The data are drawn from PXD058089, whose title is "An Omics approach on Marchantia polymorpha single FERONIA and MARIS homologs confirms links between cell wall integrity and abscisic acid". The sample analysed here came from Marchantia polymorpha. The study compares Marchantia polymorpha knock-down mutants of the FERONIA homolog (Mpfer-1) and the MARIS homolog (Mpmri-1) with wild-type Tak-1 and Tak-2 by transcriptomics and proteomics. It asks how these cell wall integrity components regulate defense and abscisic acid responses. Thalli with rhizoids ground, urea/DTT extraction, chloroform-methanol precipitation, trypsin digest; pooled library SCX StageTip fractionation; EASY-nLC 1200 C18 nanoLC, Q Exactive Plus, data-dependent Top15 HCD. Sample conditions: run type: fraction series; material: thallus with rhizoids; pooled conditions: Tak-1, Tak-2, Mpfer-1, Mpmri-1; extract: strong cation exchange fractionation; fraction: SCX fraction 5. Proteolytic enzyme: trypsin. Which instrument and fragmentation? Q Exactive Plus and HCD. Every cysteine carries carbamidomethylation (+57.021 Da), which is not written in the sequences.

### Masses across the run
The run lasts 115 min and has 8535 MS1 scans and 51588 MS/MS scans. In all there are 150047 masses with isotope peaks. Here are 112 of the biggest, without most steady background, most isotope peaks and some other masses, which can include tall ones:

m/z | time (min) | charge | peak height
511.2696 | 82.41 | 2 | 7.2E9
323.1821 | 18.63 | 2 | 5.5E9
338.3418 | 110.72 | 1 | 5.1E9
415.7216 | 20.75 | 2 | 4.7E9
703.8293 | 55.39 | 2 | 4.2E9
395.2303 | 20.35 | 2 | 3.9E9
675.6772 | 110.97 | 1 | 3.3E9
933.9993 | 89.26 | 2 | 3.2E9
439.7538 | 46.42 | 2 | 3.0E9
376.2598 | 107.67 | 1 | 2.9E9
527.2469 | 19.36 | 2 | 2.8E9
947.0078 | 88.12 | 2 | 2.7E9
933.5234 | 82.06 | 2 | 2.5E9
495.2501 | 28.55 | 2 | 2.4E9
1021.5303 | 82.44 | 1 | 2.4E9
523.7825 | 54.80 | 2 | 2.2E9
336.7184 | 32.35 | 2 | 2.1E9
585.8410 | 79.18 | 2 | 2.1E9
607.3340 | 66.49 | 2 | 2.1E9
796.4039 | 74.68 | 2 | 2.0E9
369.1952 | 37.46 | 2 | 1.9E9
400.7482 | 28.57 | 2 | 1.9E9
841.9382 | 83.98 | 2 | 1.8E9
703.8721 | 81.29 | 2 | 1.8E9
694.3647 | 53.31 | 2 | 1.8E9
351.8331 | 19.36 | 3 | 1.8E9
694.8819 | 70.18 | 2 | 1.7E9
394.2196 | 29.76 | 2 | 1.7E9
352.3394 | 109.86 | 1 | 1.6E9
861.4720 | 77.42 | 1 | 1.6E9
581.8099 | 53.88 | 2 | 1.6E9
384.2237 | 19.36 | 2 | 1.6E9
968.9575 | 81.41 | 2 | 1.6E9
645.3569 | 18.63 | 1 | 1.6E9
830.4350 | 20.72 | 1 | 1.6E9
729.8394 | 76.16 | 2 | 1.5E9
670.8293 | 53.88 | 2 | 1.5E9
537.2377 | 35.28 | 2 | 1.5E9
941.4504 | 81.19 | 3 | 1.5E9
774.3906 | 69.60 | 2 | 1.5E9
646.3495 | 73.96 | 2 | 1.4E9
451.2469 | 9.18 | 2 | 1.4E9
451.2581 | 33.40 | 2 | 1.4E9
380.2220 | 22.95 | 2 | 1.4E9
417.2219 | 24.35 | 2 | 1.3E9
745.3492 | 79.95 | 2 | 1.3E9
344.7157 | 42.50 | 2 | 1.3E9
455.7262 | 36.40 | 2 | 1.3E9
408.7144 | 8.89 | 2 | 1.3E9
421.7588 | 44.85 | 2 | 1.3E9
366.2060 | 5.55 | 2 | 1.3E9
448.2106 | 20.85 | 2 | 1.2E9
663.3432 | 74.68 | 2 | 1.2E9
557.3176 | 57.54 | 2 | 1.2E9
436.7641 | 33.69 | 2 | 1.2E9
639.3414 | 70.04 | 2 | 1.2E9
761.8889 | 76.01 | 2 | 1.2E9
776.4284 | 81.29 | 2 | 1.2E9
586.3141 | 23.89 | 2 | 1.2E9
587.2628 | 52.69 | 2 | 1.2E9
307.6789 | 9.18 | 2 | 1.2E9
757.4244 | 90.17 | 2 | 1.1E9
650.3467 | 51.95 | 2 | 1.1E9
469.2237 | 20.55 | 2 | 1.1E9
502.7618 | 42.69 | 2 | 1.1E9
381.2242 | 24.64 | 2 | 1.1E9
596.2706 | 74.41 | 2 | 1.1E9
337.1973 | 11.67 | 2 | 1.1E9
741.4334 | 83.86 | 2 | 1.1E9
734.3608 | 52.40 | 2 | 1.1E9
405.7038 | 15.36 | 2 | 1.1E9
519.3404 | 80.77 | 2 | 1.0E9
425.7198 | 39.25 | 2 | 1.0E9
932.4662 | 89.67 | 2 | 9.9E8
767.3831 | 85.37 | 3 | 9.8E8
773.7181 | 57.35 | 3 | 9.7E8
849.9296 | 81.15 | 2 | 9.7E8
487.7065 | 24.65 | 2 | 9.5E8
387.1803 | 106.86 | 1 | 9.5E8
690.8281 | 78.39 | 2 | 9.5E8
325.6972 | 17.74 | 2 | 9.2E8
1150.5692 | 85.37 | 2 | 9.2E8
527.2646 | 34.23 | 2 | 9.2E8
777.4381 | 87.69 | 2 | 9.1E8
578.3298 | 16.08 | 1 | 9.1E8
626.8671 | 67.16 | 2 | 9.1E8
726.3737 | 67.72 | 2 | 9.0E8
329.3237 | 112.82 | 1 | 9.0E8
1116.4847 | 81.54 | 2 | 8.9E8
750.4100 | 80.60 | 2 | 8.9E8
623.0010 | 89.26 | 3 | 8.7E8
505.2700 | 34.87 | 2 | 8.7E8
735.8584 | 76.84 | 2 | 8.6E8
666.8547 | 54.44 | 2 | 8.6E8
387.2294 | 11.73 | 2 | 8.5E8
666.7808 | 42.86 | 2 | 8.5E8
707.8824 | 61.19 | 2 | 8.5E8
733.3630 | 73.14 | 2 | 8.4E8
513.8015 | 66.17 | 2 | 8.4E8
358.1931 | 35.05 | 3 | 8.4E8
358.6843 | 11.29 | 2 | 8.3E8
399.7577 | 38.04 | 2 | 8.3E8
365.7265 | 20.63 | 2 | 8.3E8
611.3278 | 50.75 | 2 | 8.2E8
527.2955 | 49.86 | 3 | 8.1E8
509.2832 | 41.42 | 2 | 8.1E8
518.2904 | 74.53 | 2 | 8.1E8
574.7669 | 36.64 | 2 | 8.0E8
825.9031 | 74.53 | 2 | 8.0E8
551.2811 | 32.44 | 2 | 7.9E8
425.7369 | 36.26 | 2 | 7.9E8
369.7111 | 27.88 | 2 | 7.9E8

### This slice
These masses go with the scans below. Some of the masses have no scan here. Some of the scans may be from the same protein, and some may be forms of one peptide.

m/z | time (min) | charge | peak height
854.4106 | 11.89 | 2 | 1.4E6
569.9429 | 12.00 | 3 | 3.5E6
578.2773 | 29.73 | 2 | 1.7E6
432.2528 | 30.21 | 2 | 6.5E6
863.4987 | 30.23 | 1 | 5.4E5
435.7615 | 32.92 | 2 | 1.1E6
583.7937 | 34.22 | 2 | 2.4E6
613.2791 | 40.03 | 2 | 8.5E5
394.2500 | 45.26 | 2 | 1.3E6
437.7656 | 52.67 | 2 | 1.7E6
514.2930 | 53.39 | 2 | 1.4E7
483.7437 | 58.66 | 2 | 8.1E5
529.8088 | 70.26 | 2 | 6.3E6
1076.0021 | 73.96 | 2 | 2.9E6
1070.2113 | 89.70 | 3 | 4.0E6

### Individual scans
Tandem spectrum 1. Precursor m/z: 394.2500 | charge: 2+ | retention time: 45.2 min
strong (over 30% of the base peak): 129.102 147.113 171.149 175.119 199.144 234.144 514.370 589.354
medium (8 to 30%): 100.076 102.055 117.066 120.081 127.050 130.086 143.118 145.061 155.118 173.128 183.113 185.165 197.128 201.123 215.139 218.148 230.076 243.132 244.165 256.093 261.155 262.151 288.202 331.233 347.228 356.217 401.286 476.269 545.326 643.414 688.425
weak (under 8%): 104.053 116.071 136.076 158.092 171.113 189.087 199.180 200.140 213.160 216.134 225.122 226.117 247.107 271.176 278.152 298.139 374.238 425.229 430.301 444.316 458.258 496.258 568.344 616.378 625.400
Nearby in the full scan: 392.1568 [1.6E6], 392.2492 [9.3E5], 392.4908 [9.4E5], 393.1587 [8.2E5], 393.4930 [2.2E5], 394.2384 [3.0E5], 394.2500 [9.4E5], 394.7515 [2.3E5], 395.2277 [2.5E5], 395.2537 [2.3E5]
First choice: VVIELSK
Reliability: low
Next best: VVLELSK, low
The sequence fits with Ile and with Leu.
Protein: CCR4-NOT transcription complex subunit 1-like (AXG93_4421s1330, A0A176WFJ4)
Matched peaks under the best match:
ion	m/z
a2	171.149
y5	589.354
y1	147.113
y1-H2O	129.102
y2	234.144
b2	199.144
y3	347.228
y6	688.425
y4	476.269
y1-NH3	130.086
imm E	102.055
IEL internal	356.217
y2-H2O	216.134
y4-H2O	458.258

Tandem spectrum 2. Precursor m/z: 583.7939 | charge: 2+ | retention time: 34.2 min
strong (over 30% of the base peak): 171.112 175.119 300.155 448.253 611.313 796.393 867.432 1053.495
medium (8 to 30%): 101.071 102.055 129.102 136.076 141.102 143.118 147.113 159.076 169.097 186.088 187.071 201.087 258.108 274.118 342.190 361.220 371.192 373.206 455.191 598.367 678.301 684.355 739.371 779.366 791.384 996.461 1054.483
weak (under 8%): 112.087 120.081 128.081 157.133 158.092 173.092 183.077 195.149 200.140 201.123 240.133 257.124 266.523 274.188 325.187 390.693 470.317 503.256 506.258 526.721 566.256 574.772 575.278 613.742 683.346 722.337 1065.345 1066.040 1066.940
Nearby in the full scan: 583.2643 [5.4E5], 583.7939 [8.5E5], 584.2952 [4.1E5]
First choice: LGEAGQYSSVR
Reliability: very high
Next best: none in contention
Protein: CCR4-NOT transcription complex subunit 1-like (AXG93_4421s1330, A0A176WFJ4)
Matched peaks:
ion	m/z
y7	796.393
y8	867.432
y10	1053.495
y5	611.313
b2	171.112
y1	175.119
y4	448.253
b3	300.155
GEA internal	258.108
y6	739.371
imm E	102.055
GE internal	187.071
imm Y	136.076
a2	143.118
EA internal	201.087
b4	371.192
y3	361.220
GE-CO internal	159.076
y7-NH3	779.366
GQ internal	186.088
imm Q	101.071
EA-H2O internal	183.077
imm R-NH3	112.087
EA-CO internal	173.092
prec-NH3^2	575.278
AGQ internal	257.124
y1-NH3	158.092
y2	274.188

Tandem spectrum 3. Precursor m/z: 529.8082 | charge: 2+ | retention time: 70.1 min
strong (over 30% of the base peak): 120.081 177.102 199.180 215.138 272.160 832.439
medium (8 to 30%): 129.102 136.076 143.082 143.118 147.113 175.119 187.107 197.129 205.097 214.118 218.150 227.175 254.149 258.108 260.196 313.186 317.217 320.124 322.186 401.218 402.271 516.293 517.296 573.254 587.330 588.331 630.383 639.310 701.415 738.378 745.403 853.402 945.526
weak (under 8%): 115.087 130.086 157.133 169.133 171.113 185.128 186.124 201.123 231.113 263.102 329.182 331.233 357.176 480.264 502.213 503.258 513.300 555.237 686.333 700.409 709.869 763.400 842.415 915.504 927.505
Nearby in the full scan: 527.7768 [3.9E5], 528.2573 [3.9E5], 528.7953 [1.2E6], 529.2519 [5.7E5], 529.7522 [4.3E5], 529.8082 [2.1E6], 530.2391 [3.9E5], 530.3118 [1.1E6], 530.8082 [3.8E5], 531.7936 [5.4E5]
First choice: ILSDVEAALK
Reliability: very high
Next best: none in contention
Protein: CCR4-NOT transcription complex subunit 1-like (AXG93_4421s1330, A0A176WFJ4)
Matched peaks:
ion	m/z
y8	832.439
a2	199.180
y9	945.526
b2	227.175
y1	147.113
y6	630.383
y1-H2O	129.102
y7	745.403
y4	402.271
y2	260.196
y3	331.233
y5-H2O	513.300
y1-NH3	130.086
y9-H2O	927.505
Probable co-eluting peptide: AADVLAPFPR/2 at m/z 528.80, with b2 143.082, y1 175.119, b3 258.108, b4 357.176, y4 516.293, y5 587.330, y6 700.409

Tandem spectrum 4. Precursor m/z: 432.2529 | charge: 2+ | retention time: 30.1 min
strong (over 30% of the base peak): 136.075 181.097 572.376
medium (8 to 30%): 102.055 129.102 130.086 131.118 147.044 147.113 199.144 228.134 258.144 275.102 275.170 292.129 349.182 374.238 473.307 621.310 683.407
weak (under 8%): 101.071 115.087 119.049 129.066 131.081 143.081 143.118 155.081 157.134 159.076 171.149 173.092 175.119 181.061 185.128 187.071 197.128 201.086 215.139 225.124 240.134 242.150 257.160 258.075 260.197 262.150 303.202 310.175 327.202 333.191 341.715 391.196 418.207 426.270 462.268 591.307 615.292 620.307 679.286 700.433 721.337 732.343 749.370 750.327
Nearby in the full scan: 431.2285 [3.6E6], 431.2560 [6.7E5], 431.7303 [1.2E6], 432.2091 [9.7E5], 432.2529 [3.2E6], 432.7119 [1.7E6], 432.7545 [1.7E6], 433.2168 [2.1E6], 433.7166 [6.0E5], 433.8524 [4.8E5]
First choice: YQVVVQK
Reliability: very high
Next best: none in contention
Protein: CCR4-NOT transcription complex subunit 1-like (AXG93_4421s1330, A0A176WFJ4)
Matched peaks:
ion	m/z
imm Y	136.075
y5	572.376
b2	292.129
y3	374.238
y1	147.113
y6-NH3	683.407
y1-H2O	129.102
y4	473.307
y2	275.170
y2-NH3	258.144
QV internal	228.134
VV internal	199.144
b2-NH3	275.102
y1-NH3	130.086
y2-H2O	257.160
y6	700.433
b3	391.196
QVV internal	327.202
imm Q	101.071
VV-CO internal	171.149
QVVV internal	426.270

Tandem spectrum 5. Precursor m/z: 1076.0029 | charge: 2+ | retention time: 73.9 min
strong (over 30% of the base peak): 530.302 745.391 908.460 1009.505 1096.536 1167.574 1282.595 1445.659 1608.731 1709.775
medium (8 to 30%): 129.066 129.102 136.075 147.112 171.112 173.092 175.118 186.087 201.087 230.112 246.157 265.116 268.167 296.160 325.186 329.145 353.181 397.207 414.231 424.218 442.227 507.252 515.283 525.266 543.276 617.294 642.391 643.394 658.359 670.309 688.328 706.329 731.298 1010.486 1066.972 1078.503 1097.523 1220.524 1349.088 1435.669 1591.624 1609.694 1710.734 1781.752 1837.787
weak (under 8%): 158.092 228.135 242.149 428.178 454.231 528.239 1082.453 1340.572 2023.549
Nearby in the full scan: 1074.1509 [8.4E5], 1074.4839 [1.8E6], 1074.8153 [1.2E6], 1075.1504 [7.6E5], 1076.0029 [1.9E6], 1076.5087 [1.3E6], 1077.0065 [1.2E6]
First choice: EALGATYYDASTYSQGNLAR
Reliability: very high
Next best: none in contention
Protein: CCR4-NOT transcription complex subunit 1-like (AXG93_4421s1330, A0A176WFJ4)
Matched peaks:
ion	m/z
y13	1445.659
y12	1282.595
y10	1096.536
y14	1608.731
y11	1167.574
y15	1709.775
y7	745.391
y8	908.460
y9	1009.505
y5	530.302
b6-H2O	525.266
b2	201.087
y1	175.118
b4-H2O	353.181
y6	658.359
a5	414.231
b7-H2O	688.328
imm Y	136.075
y2	246.157
b5	442.227
a2	173.092
QG internal	186.087
b6	543.276
GAT internal	230.112
b5-H2O	424.218
b3-H2O	296.160
TY internal	265.116
GA internal	129.066
LG internal	171.112
a6	515.283
b7	706.329
NL internal	228.135
ALG internal	242.149
TYY internal	428.178
y1-NH3	158.092

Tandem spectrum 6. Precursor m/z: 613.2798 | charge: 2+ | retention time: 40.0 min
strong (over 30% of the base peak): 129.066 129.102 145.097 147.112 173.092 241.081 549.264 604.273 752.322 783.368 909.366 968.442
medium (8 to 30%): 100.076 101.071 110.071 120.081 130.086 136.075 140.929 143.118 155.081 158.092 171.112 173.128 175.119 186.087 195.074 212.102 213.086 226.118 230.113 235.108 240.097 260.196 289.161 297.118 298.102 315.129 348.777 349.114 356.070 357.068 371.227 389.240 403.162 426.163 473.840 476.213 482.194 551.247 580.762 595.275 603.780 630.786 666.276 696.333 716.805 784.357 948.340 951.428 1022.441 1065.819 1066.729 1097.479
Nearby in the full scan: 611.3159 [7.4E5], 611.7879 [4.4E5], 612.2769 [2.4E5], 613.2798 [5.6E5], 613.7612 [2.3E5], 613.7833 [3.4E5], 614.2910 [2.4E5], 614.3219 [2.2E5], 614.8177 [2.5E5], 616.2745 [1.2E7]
First choice: QEGQSFCELK
Reliability: very high
Next best: none in contention
Protein: CCR4-NOT transcription complex subunit 1-like (AXG93_4421s1330, A0A176WFJ4)
Matched peaks:
ion	m/z
prec-H2O^2	604.273
y6	783.368
y1	147.112
y8	968.442
y1-H2O	129.102
y4	549.264
b2-NH3	241.081
y2	260.196
a1	101.071
GQ internal	186.087
y5	696.333
b3	315.129
b2-H2O	240.097
y1-NH3	130.086
imm F	120.081
b8-H2O	948.340
b3-H2O	297.118
a2	230.113
y9	1097.479
y3	389.240
y8-NH3^2	476.213
b3-NH3	298.102
b4-NH3	426.163
y8-NH3	951.428
y3-H2O	371.227
GQ-CO internal	158.092
CEL internal	403.162
SF internal	235.108

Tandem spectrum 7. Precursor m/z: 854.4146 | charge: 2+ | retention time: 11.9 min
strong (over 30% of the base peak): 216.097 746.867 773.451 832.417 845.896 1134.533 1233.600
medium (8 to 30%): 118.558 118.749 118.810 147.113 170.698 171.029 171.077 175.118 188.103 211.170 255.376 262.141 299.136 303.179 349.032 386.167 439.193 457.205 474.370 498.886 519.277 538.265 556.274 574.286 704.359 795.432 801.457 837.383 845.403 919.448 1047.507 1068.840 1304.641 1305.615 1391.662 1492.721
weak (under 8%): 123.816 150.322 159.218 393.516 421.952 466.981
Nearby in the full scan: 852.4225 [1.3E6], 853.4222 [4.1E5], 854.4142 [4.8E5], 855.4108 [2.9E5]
First choice: NTTSAVSQSGAANKEDK
Reliability: very high
Next best: none in contention
Protein: CCR4-NOT transcription complex subunit 1-like (AXG93_4421s1330, A0A176WFJ4)
Matched peaks:
ion	m/z
y11	1134.533
prec-NH3^2	845.896
b2	216.097
y12	1233.600
y15^2	746.867
y8	832.417
y9	919.448
b5-H2O	457.205
prec-H2O^2	845.403
y14	1391.662
b4-H2O	386.167
y13	1304.641
y15	1492.721
b6-H2O	556.274
y10	1047.507
a2	188.103
b3-H2O	299.136
y1	147.113
y6	704.359
b6	574.286
y4	519.277
y2	262.141

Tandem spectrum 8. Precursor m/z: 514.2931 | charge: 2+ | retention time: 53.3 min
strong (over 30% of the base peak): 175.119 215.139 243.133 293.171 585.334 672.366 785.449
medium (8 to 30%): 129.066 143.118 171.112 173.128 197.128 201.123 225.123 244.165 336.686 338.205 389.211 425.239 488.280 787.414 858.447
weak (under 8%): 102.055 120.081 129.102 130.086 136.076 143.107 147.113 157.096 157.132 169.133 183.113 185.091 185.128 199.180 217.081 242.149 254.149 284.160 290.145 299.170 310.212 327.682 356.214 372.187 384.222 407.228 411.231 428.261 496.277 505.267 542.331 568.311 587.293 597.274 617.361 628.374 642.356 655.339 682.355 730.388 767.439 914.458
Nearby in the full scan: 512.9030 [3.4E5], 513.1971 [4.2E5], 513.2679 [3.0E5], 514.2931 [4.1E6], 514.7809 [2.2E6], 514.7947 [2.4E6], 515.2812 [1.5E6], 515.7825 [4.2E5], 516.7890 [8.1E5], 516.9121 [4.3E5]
First choice: EIISPVVDR
Reliability: very high
Next best: none in contention
Protein: CCR4-NOT transcription complex subunit 1-like (AXG93_4421s1330, A0A176WFJ4)
Matched peaks:
ion	m/z
a2	215.139
y6	672.366
y5	585.334
y7	785.449
y5^2	293.171
b2	243.133
y1	175.119
PV internal	197.128
IS internal	201.123
y3	389.211
y4	488.280
IS-CO internal	173.128
y6^2	336.686
b2-H2O	225.123
b4-H2O	425.239
b3-H2O	338.205
PV-CO internal	169.133
y2	290.145
a1	102.055
IS-H2O internal	183.113
SP internal	185.091
b3	356.214
y5-NH3	568.311
y6-H2O^2	327.682
y7-H2O	767.439
y7-H2O^2	384.222
SP-CO internal	157.096
SPV internal	284.160
y3-NH3	372.187
y6-NH3	655.339

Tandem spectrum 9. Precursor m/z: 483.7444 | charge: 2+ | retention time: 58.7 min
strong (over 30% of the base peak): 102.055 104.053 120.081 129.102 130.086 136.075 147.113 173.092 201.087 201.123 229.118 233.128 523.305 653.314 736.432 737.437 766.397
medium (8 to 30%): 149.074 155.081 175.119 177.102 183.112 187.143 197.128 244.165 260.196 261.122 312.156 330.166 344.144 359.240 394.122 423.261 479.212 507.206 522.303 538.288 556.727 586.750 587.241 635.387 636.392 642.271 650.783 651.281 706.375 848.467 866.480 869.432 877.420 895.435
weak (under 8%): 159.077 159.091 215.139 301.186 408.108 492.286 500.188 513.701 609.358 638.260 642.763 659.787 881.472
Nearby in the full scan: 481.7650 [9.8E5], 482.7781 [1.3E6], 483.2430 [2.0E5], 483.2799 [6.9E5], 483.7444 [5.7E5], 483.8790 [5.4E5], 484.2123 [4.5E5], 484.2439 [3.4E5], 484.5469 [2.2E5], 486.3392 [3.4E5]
First choice: AEIDDYLK
Reliability: very high
Next best: none in contention
Protein: CCR4-NOT transcription complex subunit 1-like (AXG93_4421s1330, A0A176WFJ4)
Matched peaks:
ion	m/z
a2	173.092
y6	766.397
b2	201.087
y1	147.113
imm Y	136.075
imm E	102.055
y1-H2O	129.102
y5	653.314
y1-NH3	130.086
y2	260.196
y4	538.288
DDY internal	394.122
y3	423.261
y7	895.435
IDD internal	344.144
IDDY internal	507.206

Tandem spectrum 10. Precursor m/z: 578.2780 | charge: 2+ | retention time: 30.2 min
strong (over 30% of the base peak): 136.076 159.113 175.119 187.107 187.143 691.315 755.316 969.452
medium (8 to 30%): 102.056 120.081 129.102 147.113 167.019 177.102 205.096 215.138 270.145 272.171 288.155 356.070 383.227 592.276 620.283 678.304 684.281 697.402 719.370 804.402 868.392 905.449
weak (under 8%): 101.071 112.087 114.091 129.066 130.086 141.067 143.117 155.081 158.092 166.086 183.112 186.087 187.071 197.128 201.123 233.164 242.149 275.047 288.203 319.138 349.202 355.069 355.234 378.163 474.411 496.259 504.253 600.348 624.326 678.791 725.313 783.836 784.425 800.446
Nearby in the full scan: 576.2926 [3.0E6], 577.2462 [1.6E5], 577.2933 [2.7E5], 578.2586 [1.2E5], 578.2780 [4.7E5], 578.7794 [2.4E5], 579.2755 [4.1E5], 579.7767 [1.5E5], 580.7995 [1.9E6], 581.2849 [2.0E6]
First choice: SVTIACM[Oxidation]TTR
Reliability: very high
Next best: none in contention
Protein: CCR4-NOT transcription complex subunit 1-like (AXG93_4421s1330, A0A176WFJ4)
Matched peaks:
ion	m/z
a2	159.113
y6	755.316
b2	187.107
TI-CO internal	187.143
y6-CH4SO	691.315
y1	175.119
y8	969.452
b3-H2O	270.145
b3	288.155
y8-CH4SO	905.449
TI internal	215.138
y7	868.392
y5	684.281
y7-CH4SO	804.402
y5-CH4SO	620.283
b4-H2O	383.227
y6^2	378.163
y1-NH3	158.092
VT-H2O internal	183.112
imm R-NH3	112.087
VT internal	201.123
TI-H2O internal	197.128

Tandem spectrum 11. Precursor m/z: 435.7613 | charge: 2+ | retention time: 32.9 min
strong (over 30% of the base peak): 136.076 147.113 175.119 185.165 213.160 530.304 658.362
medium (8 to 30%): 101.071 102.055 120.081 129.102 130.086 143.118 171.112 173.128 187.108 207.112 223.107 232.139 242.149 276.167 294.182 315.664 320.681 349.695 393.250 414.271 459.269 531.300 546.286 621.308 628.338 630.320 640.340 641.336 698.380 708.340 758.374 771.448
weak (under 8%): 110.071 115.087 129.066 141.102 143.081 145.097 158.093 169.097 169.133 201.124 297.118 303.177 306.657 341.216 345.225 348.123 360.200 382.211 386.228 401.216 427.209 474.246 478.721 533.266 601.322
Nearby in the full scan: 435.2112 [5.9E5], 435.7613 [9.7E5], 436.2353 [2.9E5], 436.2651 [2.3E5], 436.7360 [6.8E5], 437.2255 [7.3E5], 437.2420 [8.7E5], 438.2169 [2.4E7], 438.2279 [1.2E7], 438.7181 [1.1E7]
First choice: VLQANIGR
Reliability: very high
Next best: none in contention
Protein: CCR4-NOT transcription complex subunit 1-like (AXG93_4421s1330, A0A176WFJ4)
Matched peaks:
ion	m/z
y6	658.362
a2	185.165
y5	530.304
y1	175.119
b2	213.160
IG internal	171.112
y6-NH3	641.336
imm Q	101.071
y2	232.139
y4	459.269
y7	771.448
LQ internal	242.149
IG-CO internal	143.118
b3	341.216
y7^2	386.228
y1-NH3	158.093
y3	345.225

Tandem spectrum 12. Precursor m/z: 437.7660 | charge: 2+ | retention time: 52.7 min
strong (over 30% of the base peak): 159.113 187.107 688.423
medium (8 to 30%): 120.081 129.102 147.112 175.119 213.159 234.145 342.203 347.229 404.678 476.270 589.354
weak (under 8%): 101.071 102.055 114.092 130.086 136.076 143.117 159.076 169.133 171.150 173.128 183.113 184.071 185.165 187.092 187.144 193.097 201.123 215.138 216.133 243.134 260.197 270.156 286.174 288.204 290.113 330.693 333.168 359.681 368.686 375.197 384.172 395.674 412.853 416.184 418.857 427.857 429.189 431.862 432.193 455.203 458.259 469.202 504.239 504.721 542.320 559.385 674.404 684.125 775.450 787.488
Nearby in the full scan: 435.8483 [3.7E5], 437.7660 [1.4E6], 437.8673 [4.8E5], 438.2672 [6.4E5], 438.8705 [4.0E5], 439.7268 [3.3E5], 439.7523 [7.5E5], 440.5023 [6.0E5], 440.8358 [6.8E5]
First choice: SVVLELSK
Reliability: very high
Next best: none in contention
Protein: CCR4-NOT transcription complex subunit 1-like (AXG93_4421s1330, A0A176WFJ4)
Matched peaks:
ion	m/z
a2	159.113
y6	688.423
b2	187.107
y5	589.354
y4	476.270
VLE internal	342.203
y2	234.145
y1	147.112
y3	347.229
y1-H2O	129.102
VL internal	213.159
VL-CO internal	185.165
y1-NH3	130.086
LS-CO internal	173.128
LS internal	201.123
LE internal	243.134
imm E	102.055
b3	286.174
y4-H2O	458.259
LE-CO internal	215.138
y2-H2O	216.133
LS-H2O internal	183.113
y7	787.488

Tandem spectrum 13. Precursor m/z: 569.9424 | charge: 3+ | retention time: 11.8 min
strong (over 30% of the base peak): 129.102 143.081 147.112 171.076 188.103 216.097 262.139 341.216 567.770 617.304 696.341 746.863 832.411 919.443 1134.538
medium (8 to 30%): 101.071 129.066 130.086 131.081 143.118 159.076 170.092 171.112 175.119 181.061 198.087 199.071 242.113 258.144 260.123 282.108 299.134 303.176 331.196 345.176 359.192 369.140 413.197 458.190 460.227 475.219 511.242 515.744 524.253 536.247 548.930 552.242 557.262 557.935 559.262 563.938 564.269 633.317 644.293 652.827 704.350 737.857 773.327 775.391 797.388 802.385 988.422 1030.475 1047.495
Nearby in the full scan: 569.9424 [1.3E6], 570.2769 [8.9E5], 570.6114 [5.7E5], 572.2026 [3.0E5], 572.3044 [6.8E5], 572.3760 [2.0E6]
Same neutral mass as scan 7, in a different charge state and at about the same time. Shared peaks include that scan's y1, y2, y6, y8, y9, y10, y11 and y15^2.
First choice: NTTSAVSQSGAANKEDK
Reliability: very high
Next best: none in contention
Protein: CCR4-NOT transcription complex subunit 1-like (AXG93_4421s1330, A0A176WFJ4)
Matched peaks:
ion	m/z
b2	216.097
y14^2	696.341
a2	188.103
y11^2	567.770
y15^2	746.863
y11	1134.538
y9	919.443
y8	832.411
AA internal	143.081
y12^2	617.304
y2	262.139
y1-H2O	129.102
y1	147.112
TSA-H2O internal	242.113
y13^2	652.827
SA internal	159.076
GA internal	129.066
TSA internal	260.123
b2-H2O	198.087
prec-NH3^3	564.269
y6	704.350
y9^2	460.227
y10-NH3^2	515.744
y1-NH3	130.086
imm Q	101.071
KE internal	258.144
prec-H2O^3	563.938
y15-H2O^2	737.857
b3-H2O	299.134
b2-NH3	199.071
SA-CO internal	131.081
y5	633.317
y11-NH3^2	559.262
AV-CO internal	143.118
y10-NH3	1030.475
y10	1047.495
y7	775.391
AV internal	171.112
b6-NH3	557.262
b5-NH3	458.190
y10^2	524.253
b5	475.219
TSAV internal	359.192
SAVS internal	345.176
b7-NH3	644.293
y16^2	797.388

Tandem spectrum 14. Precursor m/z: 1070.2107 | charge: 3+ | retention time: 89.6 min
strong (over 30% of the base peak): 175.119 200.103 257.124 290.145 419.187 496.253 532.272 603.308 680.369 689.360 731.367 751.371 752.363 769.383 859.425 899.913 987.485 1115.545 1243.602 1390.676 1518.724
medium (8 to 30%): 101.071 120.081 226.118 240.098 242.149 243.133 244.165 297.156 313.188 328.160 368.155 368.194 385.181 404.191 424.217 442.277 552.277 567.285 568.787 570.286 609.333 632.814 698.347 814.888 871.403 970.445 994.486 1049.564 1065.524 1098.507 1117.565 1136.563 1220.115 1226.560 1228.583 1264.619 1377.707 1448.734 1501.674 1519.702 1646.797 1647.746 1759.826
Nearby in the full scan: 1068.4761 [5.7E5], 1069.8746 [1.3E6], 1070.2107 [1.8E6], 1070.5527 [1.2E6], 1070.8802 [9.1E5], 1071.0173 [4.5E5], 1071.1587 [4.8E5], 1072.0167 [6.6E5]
First choice: ELAQQQAPQAAQLALQQFQQQQQALEDR isolated at M+1
Reliability: very high
Next best: none in contention
Protein: CCR4-NOT transcription complex subunit 1-like (AXG93_4421s1330, A0A176WFJ4)
Matched peaks:
ion	m/z
y3	419.187
b7	769.383
y4	532.272
y5	603.308
y2	290.145
y11	1390.676
y8	987.485
y9	1115.545
y12	1518.724
y1	175.119
b7-H2O	751.371
y7	859.425
QQ internal	257.124
y6	731.367
y10	1243.602
AQ internal	200.103
PQAAQ internal	496.253
b7-NH3	752.363
y21^2	1220.115
y13	1646.797
b6	698.347
PQAAQL internal	609.333
imm Q	101.071
b12	1264.619
LAQ internal	313.188
b11	1136.563
QL internal	242.149
b10	1065.524
b4-H2O	424.217
b5	570.286
AQQ internal	328.160
y10-NH3	1226.560
QQF internal	404.191
QQQ internal	385.181
b5-H2O	552.277
b2	243.133
b13	1377.707
b9	994.486
PQ internal	226.118
y9-NH3	1098.507
QAP internal	297.156
imm F	120.081
b14	1448.734
y8-NH3	970.445
y13-H2O^2	814.888
APQA internal	368.194

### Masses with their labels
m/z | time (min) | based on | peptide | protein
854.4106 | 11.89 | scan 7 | NTTSAVSQSGAANKEDK | CCR4-NOT transcription complex subunit 1-like (A0A176WFJ4)
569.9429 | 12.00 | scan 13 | NTTSAVSQSGAANKEDK | CCR4-NOT transcription complex subunit 1-like (A0A176WFJ4)
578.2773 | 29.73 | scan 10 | SVTIACM[Oxidation]TTR | CCR4-NOT transcription complex subunit 1-like (A0A176WFJ4)
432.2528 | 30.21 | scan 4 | YQVVVQK | CCR4-NOT transcription complex subunit 1-like (A0A176WFJ4)
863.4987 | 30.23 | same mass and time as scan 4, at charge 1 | YQVVVQK | CCR4-NOT transcription complex subunit 1-like (A0A176WFJ4)
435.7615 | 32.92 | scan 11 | VLQANIGR | CCR4-NOT transcription complex subunit 1-like (A0A176WFJ4)
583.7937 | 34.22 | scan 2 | LGEAGQYSSVR | CCR4-NOT transcription complex subunit 1-like (A0A176WFJ4)
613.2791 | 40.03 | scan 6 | QEGQSFCELK | CCR4-NOT transcription complex subunit 1-like (A0A176WFJ4)
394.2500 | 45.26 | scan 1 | VVIELSK (I or L uncertain) | CCR4-NOT transcription complex subunit 1-like (A0A176WFJ4)
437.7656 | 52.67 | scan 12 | SVVLELSK | CCR4-NOT transcription complex subunit 1-like (A0A176WFJ4)
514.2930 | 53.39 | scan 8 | EIISPVVDR | CCR4-NOT transcription complex subunit 1-like (A0A176WFJ4)
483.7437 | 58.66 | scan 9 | AEIDDYLK | CCR4-NOT transcription complex subunit 1-like (A0A176WFJ4)
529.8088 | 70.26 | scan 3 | ILSDVEAALK | CCR4-NOT transcription complex subunit 1-like (A0A176WFJ4)
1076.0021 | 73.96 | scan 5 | EALGATYYDASTYSQGNLAR | CCR4-NOT transcription complex subunit 1-like (A0A176WFJ4)
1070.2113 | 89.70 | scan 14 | ELAQQQAPQAAQLALQQFQQQQQALEDR isolated at M+1 | CCR4-NOT transcription complex subunit 1-like (A0A176WFJ4)

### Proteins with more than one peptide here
- Scans 1, 2, 3, 4, 5, 6, 7, 8, 9, 10, 11, 12, 13 and 14: 13 peptides of CCR4-NOT transcription complex subunit 1-like (AXG93_4421s1330, A0A176WFJ4). These scans cover residues 26-33, 133-142, 436-446, 625-632, 910-937, 1381-1399, 1507-1526, 1714-1720, 1905-1921, 2268-2277 and 2283-2290 of its 2498 residues.